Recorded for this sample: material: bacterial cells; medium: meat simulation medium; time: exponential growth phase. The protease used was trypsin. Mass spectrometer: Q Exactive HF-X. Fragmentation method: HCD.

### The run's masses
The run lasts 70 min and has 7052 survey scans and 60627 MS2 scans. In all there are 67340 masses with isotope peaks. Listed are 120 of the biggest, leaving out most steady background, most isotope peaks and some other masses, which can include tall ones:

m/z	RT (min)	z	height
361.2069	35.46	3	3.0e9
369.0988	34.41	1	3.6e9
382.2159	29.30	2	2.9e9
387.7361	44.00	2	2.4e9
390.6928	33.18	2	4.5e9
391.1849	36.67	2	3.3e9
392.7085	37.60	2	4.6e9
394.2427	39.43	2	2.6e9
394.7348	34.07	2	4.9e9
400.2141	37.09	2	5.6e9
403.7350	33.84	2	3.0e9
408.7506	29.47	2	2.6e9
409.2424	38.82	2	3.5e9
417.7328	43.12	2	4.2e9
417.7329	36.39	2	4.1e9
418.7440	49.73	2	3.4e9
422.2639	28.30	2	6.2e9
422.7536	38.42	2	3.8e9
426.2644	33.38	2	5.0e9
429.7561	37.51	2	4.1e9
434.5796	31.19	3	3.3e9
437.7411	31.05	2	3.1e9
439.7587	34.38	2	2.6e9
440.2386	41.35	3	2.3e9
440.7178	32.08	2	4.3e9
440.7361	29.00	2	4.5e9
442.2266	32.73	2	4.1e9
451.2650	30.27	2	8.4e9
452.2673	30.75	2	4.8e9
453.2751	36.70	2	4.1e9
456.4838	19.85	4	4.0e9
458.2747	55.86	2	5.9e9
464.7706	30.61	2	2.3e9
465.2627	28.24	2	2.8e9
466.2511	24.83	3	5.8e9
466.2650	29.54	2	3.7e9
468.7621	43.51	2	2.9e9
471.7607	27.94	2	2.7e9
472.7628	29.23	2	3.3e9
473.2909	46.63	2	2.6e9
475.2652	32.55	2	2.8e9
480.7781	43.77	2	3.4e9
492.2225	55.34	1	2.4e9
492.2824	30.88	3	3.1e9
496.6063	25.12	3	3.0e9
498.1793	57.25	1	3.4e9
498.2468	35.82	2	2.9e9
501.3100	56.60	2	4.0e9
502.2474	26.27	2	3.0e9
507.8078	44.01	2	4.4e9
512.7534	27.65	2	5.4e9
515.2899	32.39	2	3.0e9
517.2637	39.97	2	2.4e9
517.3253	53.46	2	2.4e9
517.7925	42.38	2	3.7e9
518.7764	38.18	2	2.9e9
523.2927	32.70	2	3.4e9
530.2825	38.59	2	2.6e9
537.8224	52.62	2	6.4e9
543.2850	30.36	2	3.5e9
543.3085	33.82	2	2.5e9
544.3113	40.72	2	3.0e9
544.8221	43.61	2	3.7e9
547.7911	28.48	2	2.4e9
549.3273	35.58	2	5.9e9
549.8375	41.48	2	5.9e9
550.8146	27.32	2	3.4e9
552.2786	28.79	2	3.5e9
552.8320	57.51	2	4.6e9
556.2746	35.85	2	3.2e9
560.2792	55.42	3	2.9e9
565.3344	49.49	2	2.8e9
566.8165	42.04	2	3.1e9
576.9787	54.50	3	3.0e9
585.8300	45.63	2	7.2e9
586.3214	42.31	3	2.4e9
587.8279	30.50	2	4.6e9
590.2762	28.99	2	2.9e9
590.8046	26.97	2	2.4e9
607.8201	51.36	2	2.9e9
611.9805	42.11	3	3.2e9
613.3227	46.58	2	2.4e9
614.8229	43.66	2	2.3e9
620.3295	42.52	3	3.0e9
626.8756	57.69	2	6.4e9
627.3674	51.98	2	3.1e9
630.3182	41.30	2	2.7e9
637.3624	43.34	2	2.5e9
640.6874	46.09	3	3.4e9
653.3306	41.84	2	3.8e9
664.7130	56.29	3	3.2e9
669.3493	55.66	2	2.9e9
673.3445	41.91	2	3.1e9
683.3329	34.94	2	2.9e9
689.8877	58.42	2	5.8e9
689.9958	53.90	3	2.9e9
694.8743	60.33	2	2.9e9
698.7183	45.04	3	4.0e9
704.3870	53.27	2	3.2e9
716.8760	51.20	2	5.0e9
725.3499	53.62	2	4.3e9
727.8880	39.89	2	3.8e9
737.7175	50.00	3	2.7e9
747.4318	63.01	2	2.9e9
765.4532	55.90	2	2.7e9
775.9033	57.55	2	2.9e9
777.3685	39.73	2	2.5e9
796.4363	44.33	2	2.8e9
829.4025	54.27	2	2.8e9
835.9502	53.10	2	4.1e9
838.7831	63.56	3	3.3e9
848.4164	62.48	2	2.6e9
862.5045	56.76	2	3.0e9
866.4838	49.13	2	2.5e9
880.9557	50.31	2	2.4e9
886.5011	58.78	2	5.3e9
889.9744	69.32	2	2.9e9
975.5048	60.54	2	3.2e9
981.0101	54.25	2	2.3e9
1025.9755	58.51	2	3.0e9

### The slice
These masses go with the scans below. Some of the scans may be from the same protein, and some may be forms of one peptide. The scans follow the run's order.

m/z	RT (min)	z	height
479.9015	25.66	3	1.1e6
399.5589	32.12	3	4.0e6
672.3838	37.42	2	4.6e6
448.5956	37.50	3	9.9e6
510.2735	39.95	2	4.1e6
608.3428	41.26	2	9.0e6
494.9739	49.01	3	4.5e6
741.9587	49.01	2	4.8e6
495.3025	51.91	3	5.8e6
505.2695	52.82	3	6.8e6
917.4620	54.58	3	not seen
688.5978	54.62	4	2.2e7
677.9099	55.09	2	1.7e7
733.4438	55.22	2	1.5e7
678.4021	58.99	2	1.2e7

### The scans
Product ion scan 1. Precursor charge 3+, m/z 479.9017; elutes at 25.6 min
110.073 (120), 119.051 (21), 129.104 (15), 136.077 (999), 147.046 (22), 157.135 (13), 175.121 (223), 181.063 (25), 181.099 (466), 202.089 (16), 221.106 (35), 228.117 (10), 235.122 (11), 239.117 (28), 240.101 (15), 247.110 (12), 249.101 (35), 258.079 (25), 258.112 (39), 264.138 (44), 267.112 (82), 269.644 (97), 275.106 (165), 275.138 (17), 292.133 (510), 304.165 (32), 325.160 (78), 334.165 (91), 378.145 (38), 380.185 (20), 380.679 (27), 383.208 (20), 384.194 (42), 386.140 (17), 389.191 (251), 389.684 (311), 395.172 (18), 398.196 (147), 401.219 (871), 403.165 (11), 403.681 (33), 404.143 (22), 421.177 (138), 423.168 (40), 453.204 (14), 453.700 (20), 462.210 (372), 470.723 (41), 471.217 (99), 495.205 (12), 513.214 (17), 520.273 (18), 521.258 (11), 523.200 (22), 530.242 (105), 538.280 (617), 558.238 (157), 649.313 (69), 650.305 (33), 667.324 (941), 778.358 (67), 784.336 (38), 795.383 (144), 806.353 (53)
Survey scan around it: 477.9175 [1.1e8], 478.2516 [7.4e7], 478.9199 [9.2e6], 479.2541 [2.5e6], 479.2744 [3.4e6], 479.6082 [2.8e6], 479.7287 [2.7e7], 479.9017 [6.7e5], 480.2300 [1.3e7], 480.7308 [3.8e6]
Hits: no peptide assigned

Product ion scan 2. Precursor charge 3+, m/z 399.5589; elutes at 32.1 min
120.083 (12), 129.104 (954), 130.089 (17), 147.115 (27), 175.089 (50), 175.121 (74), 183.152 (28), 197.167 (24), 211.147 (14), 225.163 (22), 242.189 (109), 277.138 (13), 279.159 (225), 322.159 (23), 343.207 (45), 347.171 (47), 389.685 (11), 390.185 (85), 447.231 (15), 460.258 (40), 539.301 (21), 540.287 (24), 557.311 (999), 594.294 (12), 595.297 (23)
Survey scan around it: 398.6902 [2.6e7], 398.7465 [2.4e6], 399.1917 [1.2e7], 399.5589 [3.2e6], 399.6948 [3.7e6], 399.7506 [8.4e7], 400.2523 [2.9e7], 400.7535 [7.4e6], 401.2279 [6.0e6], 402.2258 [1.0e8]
Hits: no peptide assigned

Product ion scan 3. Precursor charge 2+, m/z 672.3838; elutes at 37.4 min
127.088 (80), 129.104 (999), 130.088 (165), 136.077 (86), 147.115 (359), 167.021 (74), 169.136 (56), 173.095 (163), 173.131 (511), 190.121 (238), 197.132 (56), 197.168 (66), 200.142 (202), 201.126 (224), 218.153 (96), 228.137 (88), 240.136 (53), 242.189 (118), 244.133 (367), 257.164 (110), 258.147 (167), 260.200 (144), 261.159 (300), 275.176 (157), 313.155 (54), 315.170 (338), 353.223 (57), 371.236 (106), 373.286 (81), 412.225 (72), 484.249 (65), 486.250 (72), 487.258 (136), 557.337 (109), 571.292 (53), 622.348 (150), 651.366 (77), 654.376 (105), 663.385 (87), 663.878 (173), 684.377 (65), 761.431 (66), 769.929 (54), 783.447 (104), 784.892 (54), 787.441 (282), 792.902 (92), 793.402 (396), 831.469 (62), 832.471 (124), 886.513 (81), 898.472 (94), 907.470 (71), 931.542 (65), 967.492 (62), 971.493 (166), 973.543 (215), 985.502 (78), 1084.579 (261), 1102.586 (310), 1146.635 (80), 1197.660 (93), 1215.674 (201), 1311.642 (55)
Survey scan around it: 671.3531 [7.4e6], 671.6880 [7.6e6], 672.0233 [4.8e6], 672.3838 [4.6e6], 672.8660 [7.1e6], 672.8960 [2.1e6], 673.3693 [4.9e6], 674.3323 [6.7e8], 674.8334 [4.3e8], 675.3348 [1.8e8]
Hits:
1. KLESVGQNDLIK, probability 90%
Source protein: Response regulator transcription factor (KII88_08830, A0AB35G0X4)
Peak labels:
- y1-H2O, 129.104
- internal SVG, 244.133
- y1, 147.115
- y10, 1102.586
- y7, 787.441
- b10, 1084.579
- y9, 973.543
- y11, 1215.674
- precursor-NH3(2+), 663.878
- b9, 971.493
- y1-NH3, 130.088
- y2, 260.200
- b2, 242.189
- b5, 557.337
- b3, 371.236
- b11, 1197.660
- precursor-H2O(2+), 663.385
- y8, 886.513
- y3, 373.286
- b9(2+), 486.250
- b3-H2O, 353.223

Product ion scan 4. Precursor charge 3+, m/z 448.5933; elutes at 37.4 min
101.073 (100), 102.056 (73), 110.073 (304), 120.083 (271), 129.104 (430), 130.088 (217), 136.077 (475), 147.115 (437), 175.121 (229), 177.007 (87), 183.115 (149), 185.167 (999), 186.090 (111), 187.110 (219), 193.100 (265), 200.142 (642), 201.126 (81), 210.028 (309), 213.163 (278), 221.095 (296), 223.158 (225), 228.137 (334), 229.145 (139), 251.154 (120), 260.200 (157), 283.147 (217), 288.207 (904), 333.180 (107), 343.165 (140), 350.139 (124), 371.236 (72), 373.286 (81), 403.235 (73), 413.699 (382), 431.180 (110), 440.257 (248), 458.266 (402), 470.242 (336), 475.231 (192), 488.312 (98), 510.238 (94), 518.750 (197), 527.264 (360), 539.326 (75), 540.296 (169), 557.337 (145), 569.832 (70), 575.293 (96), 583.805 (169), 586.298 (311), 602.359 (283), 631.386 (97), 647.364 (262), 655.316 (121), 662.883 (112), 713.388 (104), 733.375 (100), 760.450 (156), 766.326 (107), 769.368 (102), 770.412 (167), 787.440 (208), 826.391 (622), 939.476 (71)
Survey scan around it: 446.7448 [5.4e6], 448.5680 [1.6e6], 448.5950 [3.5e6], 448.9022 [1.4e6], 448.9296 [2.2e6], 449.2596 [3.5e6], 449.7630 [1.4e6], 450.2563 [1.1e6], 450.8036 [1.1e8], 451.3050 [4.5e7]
Same neutral mass as scan 3, in a different charge state and at about the same time. Shared peaks include that scan's b3, b5, y1, y2, y3 and y7.
Hits:
1. KLESVGQNDLIK, probability 99%
Source protein: Response regulator transcription factor (KII88_08830, A0AB35G0X4)
Peak labels:
- y1, 147.115
- y1-H2O, 129.104
- b4, 458.266
- y5, 602.359
- b4-H2O, 440.257
- y1-NH3, 130.088
- y7, 787.440
- y7-NH3, 770.412
- y2, 260.200
- b5, 557.337
- y6-NH3, 713.388
- Q immonium, 101.073
- y4, 488.312
- y3, 373.286
- b5-H2O, 539.326
- E immonium, 102.056
- b3, 371.236

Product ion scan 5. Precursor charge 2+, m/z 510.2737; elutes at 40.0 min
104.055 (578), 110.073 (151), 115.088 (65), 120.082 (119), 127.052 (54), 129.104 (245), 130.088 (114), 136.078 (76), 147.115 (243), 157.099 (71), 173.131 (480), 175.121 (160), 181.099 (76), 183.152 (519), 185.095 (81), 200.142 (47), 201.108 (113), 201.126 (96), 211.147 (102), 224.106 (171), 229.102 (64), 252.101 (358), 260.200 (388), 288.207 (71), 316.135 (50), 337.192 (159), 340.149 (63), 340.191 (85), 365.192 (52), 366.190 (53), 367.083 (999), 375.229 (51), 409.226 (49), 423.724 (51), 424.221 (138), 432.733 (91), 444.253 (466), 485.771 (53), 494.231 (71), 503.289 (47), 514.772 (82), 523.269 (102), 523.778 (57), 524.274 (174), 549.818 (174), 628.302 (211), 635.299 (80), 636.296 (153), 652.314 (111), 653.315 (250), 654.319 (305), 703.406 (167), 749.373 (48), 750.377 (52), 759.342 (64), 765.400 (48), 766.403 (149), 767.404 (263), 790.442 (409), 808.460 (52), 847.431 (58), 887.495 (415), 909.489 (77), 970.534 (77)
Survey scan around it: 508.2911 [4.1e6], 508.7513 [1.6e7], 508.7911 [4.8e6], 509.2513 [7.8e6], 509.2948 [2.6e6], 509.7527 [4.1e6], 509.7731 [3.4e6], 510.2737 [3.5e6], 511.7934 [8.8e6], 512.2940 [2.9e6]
Hits:
1. MPSSLQDIK isolated at M+1, probability 99%
Source protein: Veg family protein (KII88_09510, A0AB35G1I4)
Peak labels:
- M immonium, 104.055
- y8(2+), 444.253
- y8, 887.495
- y7, 790.442
- y2, 260.200
- y1-H2O, 129.104
- y1, 147.115
- internal PSSLQD, 628.302
- y6, 703.406
- y1-NH3, 130.088
- a2, 201.108
- b2, 229.102
- b7, 759.342
- y3, 375.229
- b3, 316.135
- y4, 503.289

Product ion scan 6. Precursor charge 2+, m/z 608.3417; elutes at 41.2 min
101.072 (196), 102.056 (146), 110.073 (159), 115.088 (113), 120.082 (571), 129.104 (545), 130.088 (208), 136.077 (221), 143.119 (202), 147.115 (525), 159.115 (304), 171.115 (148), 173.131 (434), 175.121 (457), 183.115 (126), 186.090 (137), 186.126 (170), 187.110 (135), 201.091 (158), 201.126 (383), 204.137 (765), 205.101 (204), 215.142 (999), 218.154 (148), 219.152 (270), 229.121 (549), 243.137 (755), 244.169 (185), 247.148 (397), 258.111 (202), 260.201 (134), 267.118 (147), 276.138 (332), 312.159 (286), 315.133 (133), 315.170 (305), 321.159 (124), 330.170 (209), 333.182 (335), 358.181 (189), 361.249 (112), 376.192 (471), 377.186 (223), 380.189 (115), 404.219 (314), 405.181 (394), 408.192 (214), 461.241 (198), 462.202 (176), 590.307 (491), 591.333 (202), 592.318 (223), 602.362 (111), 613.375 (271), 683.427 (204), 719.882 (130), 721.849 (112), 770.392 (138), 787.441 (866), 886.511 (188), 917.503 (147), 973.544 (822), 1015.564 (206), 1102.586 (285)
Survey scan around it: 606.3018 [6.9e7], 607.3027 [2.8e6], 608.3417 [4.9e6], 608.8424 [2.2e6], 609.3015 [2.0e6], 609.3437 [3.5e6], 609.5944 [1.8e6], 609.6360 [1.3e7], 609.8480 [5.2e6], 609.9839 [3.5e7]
Against scan 3, the neutral mass is about 128.08 Da lighter. Recurring here: scan 3's y1, y2, y7, y8, y9 and y10.
Hits:
1. LESVGQNDLIK, probability 99%
Source protein: Response regulator transcription factor (KII88_08830, A0AB35G0X4)
Peak labels:
- a2, 215.142
- y7, 787.441
- y9, 973.544
- b2, 243.137
- y1-H2O, 129.104
- y1, 147.115
- b3-H2O, 312.159
- y10, 1102.586
- b3, 330.170
- y1-NH3, 130.088
- Q immonium, 101.072
- y8, 886.511
- E immonium, 102.056
- y2, 260.201
- y5, 602.362

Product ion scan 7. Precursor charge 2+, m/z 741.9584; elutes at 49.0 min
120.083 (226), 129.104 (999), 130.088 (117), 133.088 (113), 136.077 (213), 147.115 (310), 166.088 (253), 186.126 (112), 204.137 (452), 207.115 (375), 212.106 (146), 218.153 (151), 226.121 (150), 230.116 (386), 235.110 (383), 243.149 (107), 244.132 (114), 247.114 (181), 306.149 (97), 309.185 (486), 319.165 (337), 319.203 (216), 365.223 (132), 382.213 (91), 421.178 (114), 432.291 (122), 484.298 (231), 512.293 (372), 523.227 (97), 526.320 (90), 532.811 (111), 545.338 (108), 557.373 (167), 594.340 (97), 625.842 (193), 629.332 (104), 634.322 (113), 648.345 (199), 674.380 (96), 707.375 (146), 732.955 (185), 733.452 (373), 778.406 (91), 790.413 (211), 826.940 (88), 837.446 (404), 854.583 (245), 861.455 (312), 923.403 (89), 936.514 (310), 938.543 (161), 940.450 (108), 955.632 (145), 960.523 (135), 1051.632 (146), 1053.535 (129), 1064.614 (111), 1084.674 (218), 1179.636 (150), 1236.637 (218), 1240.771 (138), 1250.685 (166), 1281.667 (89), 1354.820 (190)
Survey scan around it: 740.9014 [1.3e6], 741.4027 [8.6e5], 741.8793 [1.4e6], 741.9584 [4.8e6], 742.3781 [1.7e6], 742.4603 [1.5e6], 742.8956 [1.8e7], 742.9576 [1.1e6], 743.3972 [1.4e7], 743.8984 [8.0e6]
Hits:
1. KNGVETPVLILTAK, probability 99%
Source protein: Response regulator transcription factor (KII88_08830, A0AB35G0X4)
Peak labels:
- y1-H2O, 129.104
- precursor-NH3(2+), 733.452
- y1, 147.115
- y8, 854.583
- y10, 1084.674
- y3, 319.203
- y13, 1354.820
- precursor-H2O(2+), 732.955
- b9, 938.543
- y2, 218.153
- b2-NH3, 226.121
- b10, 1051.632
- y9, 955.632
- y12, 1240.771
- y4, 432.291
- y1-NH3, 130.088
- b2, 243.149
- b6, 629.332
- b4-NH3, 382.213
- b10(2+), 526.320
Likely also present: AYADKVYEIIDGK (2+, m/z 742.89): y2 204.137, b2 235.110, b3 306.149, y3 319.165, b4 421.178, y5 545.338, b6 648.345, y6 674.380, y7 837.446, y8 936.514, b8 940.450, b9 1053.535, y9 1064.614, y10 1179.636, y11 1250.685

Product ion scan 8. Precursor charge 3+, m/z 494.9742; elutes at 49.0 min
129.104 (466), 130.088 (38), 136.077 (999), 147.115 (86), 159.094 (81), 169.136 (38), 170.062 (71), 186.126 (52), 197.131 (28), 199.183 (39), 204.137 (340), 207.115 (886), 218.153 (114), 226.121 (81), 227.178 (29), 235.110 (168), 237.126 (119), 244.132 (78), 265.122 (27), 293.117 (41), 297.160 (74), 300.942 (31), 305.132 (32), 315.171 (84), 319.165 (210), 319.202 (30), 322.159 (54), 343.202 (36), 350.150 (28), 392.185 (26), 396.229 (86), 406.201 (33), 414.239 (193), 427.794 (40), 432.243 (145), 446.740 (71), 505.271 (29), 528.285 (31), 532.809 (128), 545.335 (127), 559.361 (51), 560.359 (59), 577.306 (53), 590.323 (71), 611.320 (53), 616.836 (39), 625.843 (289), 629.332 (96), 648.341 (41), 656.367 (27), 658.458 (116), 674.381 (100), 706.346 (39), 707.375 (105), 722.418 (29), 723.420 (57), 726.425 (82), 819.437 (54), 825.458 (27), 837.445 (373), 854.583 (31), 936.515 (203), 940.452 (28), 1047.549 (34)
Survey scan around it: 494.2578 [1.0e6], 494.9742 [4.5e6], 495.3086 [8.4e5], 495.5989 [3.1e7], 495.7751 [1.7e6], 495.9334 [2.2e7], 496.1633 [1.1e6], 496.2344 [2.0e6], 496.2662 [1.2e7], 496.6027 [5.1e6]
Same neutral mass as scan 7, at another charge and at about the same time. The peaks in common include that scan's b6, y1, y2, y3 and y8.
Hits:
1. KNGVETPVLILTAK, probability 90%
Source protein: Response regulator transcription factor (KII88_08830, A0AB35G0X4)
Peak labels:
- y1-H2O, 129.104
- y6, 658.458
- y2, 218.153
- b6, 629.332
- y1, 147.115
- b6(2+), 315.171
- b2-NH3, 226.121
- b6-H2O, 611.320
- y8(2+), 427.794
- y1-NH3, 130.088
- y8, 854.583
- b5, 528.285
- y3, 319.202
- b8, 825.458
Likely also present: AYADKVYEIIDGK (3+, m/z 495.60): y2 204.137, b2 235.110, y3 319.165, y5 545.335, b6 648.341, y6 674.381, y7 837.445, y8 936.515, b8 940.452

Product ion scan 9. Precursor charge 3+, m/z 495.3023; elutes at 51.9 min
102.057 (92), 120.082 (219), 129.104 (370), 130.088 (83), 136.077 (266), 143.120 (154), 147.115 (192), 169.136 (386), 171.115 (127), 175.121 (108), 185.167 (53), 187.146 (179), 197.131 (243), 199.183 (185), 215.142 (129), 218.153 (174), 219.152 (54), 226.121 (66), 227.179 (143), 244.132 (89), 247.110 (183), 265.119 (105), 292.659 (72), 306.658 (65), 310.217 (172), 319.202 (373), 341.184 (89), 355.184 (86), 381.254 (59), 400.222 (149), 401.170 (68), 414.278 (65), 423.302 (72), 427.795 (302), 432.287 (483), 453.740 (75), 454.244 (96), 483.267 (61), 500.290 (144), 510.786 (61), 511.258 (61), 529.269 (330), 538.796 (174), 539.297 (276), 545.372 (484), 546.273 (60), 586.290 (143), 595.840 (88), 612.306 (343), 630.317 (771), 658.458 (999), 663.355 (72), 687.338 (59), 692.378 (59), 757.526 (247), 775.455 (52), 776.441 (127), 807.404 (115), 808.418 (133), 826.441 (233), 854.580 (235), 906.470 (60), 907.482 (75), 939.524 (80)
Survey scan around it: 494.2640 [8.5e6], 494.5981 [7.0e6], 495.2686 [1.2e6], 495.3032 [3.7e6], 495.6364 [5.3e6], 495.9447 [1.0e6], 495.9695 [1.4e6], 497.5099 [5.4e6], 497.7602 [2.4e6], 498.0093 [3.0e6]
Compared with scan 7, the neutral mass is about 0.98 Da heavier. Shared peaks include scan 7's y1, y2, y3, y4 and y8. Shifted by that mass: that scan's b2 to 244.132, b6 to 630.317, b9 to 939.524.
Hits:
1. KN[+0.9840]GVETPVLILTAK, probability 98%
Source protein: Response regulator transcription factor (KII88_08830, A0AB35G0X4)
Peak labels:
- y6, 658.458
- b6, 630.317
- y5, 545.372
- y4, 432.287
- internal PV-CO, 169.136
- y3, 319.202
- y1-H2O, 129.104
- b6-H2O, 612.306
- b5, 529.269
- y8(2+), 427.795
- y7, 757.526
- internal PV, 197.131
- y8, 854.580
- b8, 826.441
- y1, 147.115
- internal LI-CO, 199.183
- internal LT-CO, 187.146
- y2, 218.153
- internal PVL, 310.217
- b4, 400.222
- internal LI, 227.179
- internal LT, 215.142
- E immonium, 102.057
- b2, 244.132
- b7-H2O(2+), 355.184
- y1-NH3, 130.088
- b9, 939.524
- internal PVLI, 423.302
- internal N[+0.9840]GVE, 401.170
- b2-H2O, 226.121
- b6-H2O(2+), 306.658
- y4-H2O, 414.278
- b5-H2O, 511.258

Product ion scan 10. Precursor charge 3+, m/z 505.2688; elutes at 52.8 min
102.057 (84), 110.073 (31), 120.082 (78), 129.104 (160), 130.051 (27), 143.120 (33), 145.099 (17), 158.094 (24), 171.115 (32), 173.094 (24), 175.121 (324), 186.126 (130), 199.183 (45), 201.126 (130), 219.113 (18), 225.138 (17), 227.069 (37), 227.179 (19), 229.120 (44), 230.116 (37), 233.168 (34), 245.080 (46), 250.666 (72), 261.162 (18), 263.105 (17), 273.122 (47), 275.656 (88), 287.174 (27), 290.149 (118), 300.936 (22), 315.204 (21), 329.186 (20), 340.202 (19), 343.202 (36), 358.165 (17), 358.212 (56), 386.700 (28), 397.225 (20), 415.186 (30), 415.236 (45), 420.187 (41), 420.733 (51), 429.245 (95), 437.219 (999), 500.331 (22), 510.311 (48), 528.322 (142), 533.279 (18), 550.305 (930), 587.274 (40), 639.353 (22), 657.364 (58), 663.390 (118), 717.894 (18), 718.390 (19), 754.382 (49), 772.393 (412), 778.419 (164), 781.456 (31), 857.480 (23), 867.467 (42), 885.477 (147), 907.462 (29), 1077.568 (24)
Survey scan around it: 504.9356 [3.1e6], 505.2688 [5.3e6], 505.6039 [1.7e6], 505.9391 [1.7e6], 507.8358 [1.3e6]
Hits:
1. NIIVTRDQIFDR and an aluminium ion in place of three protons (+23.958 Da), position not fixed by the fragments, probability 40%
2. anything else, probability 60%
Source protein: Response regulator transcription factor (KII88_08830, A0AB35G0X4), if the peptide is right
Peak labels:
- y3, 437.219
- y4, 550.305
- y1, 175.121
- internal VT, 201.126
- y2, 290.149
- y4(2+), 275.656
- F immonium, 120.082
- y2-NH3, 273.122
- internal II-CO, 199.183
- internal IF-CO, 233.168
- y1-NH3, 158.094
- b9, 1077.568
- internal II, 227.179
- y4-NH3, 533.279
- y3(2+), 219.113
- internal IF, 261.162
- internal FD, 263.105

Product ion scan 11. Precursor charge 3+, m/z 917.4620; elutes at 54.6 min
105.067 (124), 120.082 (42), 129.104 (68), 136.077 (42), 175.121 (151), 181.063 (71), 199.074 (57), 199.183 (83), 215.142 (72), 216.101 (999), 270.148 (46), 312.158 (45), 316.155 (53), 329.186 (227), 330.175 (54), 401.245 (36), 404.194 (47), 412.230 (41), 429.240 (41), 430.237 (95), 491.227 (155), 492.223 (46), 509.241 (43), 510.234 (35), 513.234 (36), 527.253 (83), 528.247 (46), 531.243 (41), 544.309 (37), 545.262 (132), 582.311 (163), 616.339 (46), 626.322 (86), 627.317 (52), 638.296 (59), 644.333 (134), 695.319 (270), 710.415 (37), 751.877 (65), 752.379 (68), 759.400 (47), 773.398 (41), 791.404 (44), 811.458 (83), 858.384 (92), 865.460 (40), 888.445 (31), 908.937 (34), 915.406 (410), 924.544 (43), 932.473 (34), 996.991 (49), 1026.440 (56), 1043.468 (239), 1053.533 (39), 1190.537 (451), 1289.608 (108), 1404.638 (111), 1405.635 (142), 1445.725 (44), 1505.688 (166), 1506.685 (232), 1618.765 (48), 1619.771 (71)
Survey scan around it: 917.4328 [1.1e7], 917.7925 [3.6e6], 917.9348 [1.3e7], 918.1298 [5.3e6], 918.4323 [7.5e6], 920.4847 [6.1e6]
Hits:
1. SSLDDKIEGFNVGADDYLTKPFYR, probability 90%
Source protein: Response regulator transcription factor (KII88_08830, A0AB35G0X4)
Peak labels:
- y4, 582.311
- y1, 175.121
- y6, 811.458
- b7, 759.400
- b3-H2O, 270.148
- y12, 1445.725
- y7, 924.544
- Y immonium, 136.077
- F immonium, 120.082
- y5, 710.415
- y8(2+), 544.309
- b8, 888.445

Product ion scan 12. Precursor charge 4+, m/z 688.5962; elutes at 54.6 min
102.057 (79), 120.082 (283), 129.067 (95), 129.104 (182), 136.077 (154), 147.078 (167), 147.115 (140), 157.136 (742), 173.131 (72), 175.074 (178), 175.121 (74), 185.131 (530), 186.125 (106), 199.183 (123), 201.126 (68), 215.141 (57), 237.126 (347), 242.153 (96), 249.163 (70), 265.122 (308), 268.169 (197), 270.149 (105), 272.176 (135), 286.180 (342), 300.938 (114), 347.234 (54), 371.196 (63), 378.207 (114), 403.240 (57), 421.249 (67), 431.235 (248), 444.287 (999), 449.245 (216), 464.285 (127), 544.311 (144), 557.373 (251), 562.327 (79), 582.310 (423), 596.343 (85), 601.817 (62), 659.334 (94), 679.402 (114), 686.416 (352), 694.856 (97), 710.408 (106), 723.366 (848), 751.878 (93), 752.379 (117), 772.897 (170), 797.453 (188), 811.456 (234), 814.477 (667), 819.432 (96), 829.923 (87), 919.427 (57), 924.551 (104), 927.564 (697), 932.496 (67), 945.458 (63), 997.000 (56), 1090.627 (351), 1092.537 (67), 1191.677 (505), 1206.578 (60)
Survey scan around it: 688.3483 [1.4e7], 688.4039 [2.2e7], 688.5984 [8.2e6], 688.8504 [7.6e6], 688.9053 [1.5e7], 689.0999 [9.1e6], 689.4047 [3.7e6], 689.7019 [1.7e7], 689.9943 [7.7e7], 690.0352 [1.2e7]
Hits:
1. SSLDDKIEGFNVGADDYLTKPFYR isolated at M+1, probability 98%
Source protein: Response regulator transcription factor (KII88_08830, A0AB35G0X4)
Peak labels:
- y12(2+), 723.366
- y4, 582.310
- F immonium, 120.082
- y6, 811.456
- b2, 175.074
- y13(2+), 772.897
- a2, 147.078
- Y immonium, 136.077
- y8(2+), 544.311
- internal YLT, 378.207
- y5, 710.408
- b3-H2O, 270.149
- y11(2+), 694.856
- y10(2+), 659.334
- y14(2+), 829.923
- E immonium, 102.057
- y1, 175.121
- b10, 1092.537
- b7-H2O(2+), 371.196
- b9, 945.458
- y9(2+), 601.817
- b11, 1206.578

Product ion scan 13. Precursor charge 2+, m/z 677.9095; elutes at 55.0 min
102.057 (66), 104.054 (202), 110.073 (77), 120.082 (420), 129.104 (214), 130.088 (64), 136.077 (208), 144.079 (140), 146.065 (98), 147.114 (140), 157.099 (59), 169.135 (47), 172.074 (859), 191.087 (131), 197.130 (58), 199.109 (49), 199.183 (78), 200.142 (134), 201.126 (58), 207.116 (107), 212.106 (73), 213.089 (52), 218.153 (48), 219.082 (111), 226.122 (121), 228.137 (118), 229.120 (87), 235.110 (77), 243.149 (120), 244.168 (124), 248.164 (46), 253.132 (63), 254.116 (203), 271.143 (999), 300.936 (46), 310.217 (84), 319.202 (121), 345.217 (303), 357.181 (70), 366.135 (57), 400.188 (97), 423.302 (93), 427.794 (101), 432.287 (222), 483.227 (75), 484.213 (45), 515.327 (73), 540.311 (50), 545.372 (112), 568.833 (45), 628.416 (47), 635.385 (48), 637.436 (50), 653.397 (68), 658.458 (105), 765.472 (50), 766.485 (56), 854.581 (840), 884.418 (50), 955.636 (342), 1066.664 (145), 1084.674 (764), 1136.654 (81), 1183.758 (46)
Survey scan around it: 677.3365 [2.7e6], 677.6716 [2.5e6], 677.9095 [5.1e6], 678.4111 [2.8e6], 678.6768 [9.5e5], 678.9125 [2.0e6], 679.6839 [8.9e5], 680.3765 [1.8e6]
Compared with scan 8, the neutral mass is about 128.10 Da lighter. Recurring here: scan 8's y1, y2, y3, y6, y8 and y8(2+). Moved by the same mass: that scan's b5 to 400.188 (b4 here).
Hits:
1. NGVETPVLILTAK, probability 99%
Source protein: Response regulator transcription factor (KII88_08830, A0AB35G0X4)
Peak labels:
- b3, 271.143
- b2, 172.074
- y8, 854.581
- y10, 1084.674
- y9, 955.636
- y4, 432.287
- y1-H2O, 129.104
- b3-NH3, 254.116
- y10-H2O, 1066.664
- a2, 144.079
- y1, 147.114
- y2-H2O, 200.142
- y3, 319.202
- a3, 243.149
- y5, 545.372
- y6, 658.458
- y8(2+), 427.794
- b4, 400.188
- internal PVLI, 423.302
- internal VE, 229.120
- internal PVL, 310.217
- b5-H2O, 483.227
- E immonium, 102.057
- y1-NH3, 130.088
- b3-H2O, 253.132
- internal GV, 157.099
- y2-NH3, 201.126
- internal PV, 197.130
- internal PVLILT, 637.436
- internal TP, 199.109
- y2, 218.153
- internal PV-CO, 169.135
- b5-NH3, 484.213

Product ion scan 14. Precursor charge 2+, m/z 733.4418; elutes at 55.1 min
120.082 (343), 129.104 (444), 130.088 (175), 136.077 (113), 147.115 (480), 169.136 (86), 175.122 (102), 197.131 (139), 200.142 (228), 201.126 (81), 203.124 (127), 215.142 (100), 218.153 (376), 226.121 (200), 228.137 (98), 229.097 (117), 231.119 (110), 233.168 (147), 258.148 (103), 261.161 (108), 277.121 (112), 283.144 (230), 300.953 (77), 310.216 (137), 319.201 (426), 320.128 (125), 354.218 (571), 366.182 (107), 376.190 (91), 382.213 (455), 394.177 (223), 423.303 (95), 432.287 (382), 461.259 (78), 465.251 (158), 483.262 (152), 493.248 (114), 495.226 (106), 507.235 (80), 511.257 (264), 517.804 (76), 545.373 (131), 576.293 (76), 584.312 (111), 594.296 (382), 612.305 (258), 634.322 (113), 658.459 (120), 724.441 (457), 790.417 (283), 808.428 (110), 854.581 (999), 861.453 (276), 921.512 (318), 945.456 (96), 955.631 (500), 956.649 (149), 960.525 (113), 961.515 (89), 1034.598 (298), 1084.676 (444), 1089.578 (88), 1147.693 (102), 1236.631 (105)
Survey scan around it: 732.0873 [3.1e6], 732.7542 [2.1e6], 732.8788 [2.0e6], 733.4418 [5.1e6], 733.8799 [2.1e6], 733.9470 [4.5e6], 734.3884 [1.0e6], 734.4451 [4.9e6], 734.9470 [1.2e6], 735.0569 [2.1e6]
Compared with scan 8, this peptide measures about 17.03 Da lighter. The peaks in common include that scan's y1, y2, y3, y6 and y8. Moved by the same mass: scan 8's b5 to 511.257, b6 to 612.305, b8 to 808.428.
Hits:
1. KN[-17.0265]GVETPVLILTAK, probability 70%
2. anything else, probability 30%
Source protein: Response regulator transcription factor (KII88_08830, A0AB35G0X4), if the peptide is right
Peak labels:
- y8, 854.581
- a4, 354.218
- y9, 955.631
- y1, 147.115
- precursor-H2O(2+), 724.441
- b4, 382.213
- y1-H2O, 129.104
- y10, 1084.676
- y3, 319.201
- y4, 432.287
- b6-H2O, 594.296
- y2, 218.153
- b9, 921.512
- b10, 1034.598
- b8-H2O, 790.417
- b5, 511.257
- b6, 612.305
- b3, 283.144
- y2-H2O, 200.142
- b2, 226.121
- y1-NH3, 130.088
- a5, 483.262
- internal PV, 197.131
- internal PVL, 310.216
- y5, 545.373
- y6, 658.459
- b5-H2O, 493.248
- a6, 584.312
- b8, 808.428
- b11, 1147.693
- internal LT, 215.142
- internal PVLI, 423.303
- internal PV-CO, 169.136
- y2-NH3, 201.126
- b9(2+), 461.259
- b10(2+), 517.804

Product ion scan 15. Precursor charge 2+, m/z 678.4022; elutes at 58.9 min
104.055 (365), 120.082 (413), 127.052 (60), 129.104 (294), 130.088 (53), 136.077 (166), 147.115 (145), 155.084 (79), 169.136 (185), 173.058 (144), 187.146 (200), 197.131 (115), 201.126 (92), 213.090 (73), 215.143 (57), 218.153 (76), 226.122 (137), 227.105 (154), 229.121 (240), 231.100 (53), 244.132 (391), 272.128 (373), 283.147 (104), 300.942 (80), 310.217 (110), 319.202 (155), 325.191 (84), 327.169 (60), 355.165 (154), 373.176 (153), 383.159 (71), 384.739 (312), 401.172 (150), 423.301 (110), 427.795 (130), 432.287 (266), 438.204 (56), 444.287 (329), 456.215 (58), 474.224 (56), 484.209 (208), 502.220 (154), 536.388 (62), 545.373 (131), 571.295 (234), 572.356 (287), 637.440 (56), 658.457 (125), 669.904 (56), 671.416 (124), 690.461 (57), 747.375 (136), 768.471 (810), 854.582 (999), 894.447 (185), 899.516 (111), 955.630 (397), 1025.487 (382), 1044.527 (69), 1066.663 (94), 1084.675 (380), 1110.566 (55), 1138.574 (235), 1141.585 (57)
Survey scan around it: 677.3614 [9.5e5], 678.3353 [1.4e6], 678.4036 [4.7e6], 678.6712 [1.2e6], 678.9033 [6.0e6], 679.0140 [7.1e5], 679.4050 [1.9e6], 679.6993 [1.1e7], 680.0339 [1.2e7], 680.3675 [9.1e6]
Against scan 13, the neutral mass is about 0.99 Da heavier. Recurring here: scan 13's y3, y4, y5, y6, y8, y8(2+), y9 and y10. Moved by the same mass: that scan's b2 to 173.058, b3 to 272.128, b4 to 401.172.
Hits:
1. N[+0.9840]GVETPVLILTAK, probability 98%
Source protein: Response regulator transcription factor (KII88_08830, A0AB35G0X4)
Peak labels:
- y8, 854.582
- y9, 955.630
- a3, 244.132
- y10, 1084.675
- b3, 272.128
- y1-H2O, 129.104
- y4, 432.287
- b5-H2O, 484.209
- y3, 319.202
- b5, 502.220
- a4, 373.176
- b4, 401.172
- y1, 147.115
- b2, 173.058
- y5, 545.373
- y8(2+), 427.795
- y6, 658.457
- internal PVL, 310.217
- internal PVLI, 423.301
- y10-H2O, 1066.663
- y2-NH3, 201.126
- y2, 218.153
- b4-H2O, 383.159
- internal PVLIL, 536.388
- a5, 474.224
- internal PVLILT, 637.440
- y1-NH3, 130.088

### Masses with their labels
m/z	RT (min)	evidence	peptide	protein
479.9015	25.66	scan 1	unknown	-
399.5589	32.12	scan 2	unknown	-
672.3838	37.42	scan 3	KLESVGQNDLIK	Response regulator transcription factor (A0AB35G0X4)
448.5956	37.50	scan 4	KLESVGQNDLIK	Response regulator transcription factor (A0AB35G0X4)
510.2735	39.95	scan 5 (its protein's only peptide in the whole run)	MPSSLQDIK isolated at M+1	Veg family protein (A0AB35G1I4) (rests on one peptide)
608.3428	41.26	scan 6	LESVGQNDLIK	Response regulator transcription factor (A0AB35G0X4)
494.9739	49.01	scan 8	KNGVETPVLILTAK	Response regulator transcription factor (A0AB35G0X4)
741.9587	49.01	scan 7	KNGVETPVLILTAK	Response regulator transcription factor (A0AB35G0X4)
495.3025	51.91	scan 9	KN[+0.9840]GVETPVLILTAK	Response regulator transcription factor (A0AB35G0X4)
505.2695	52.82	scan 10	NIIVTRDQIFDR plus an aluminium ion in place of three protons (+23.958 Da), site not determined (only a guess)	Response regulator transcription factor (A0AB35G0X4), if the peptide is right
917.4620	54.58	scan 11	SSLDDKIEGFNVGADDYLTKPFYR	Response regulator transcription factor (A0AB35G0X4)
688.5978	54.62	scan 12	SSLDDKIEGFNVGADDYLTKPFYR isolated at M+1	Response regulator transcription factor (A0AB35G0X4)
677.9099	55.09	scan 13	NGVETPVLILTAK	Response regulator transcription factor (A0AB35G0X4)
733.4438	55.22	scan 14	KN[-17.0265]GVETPVLILTAK (uncertain)	Response regulator transcription factor (A0AB35G0X4), if the peptide is right
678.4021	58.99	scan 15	N[+0.9840]GVETPVLILTAK	Response regulator transcription factor (A0AB35G0X4)

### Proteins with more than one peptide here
- Scans 3, 4, 6, 7, 8, 9, 11, 12, 13 and 15: 5 peptides of Response regulator transcription factor (KII88_08830, A0AB35G0X4). These scans cover residues 71-108 and 204-215 of its 229 residues. Scans 10 and 14 may belong here too.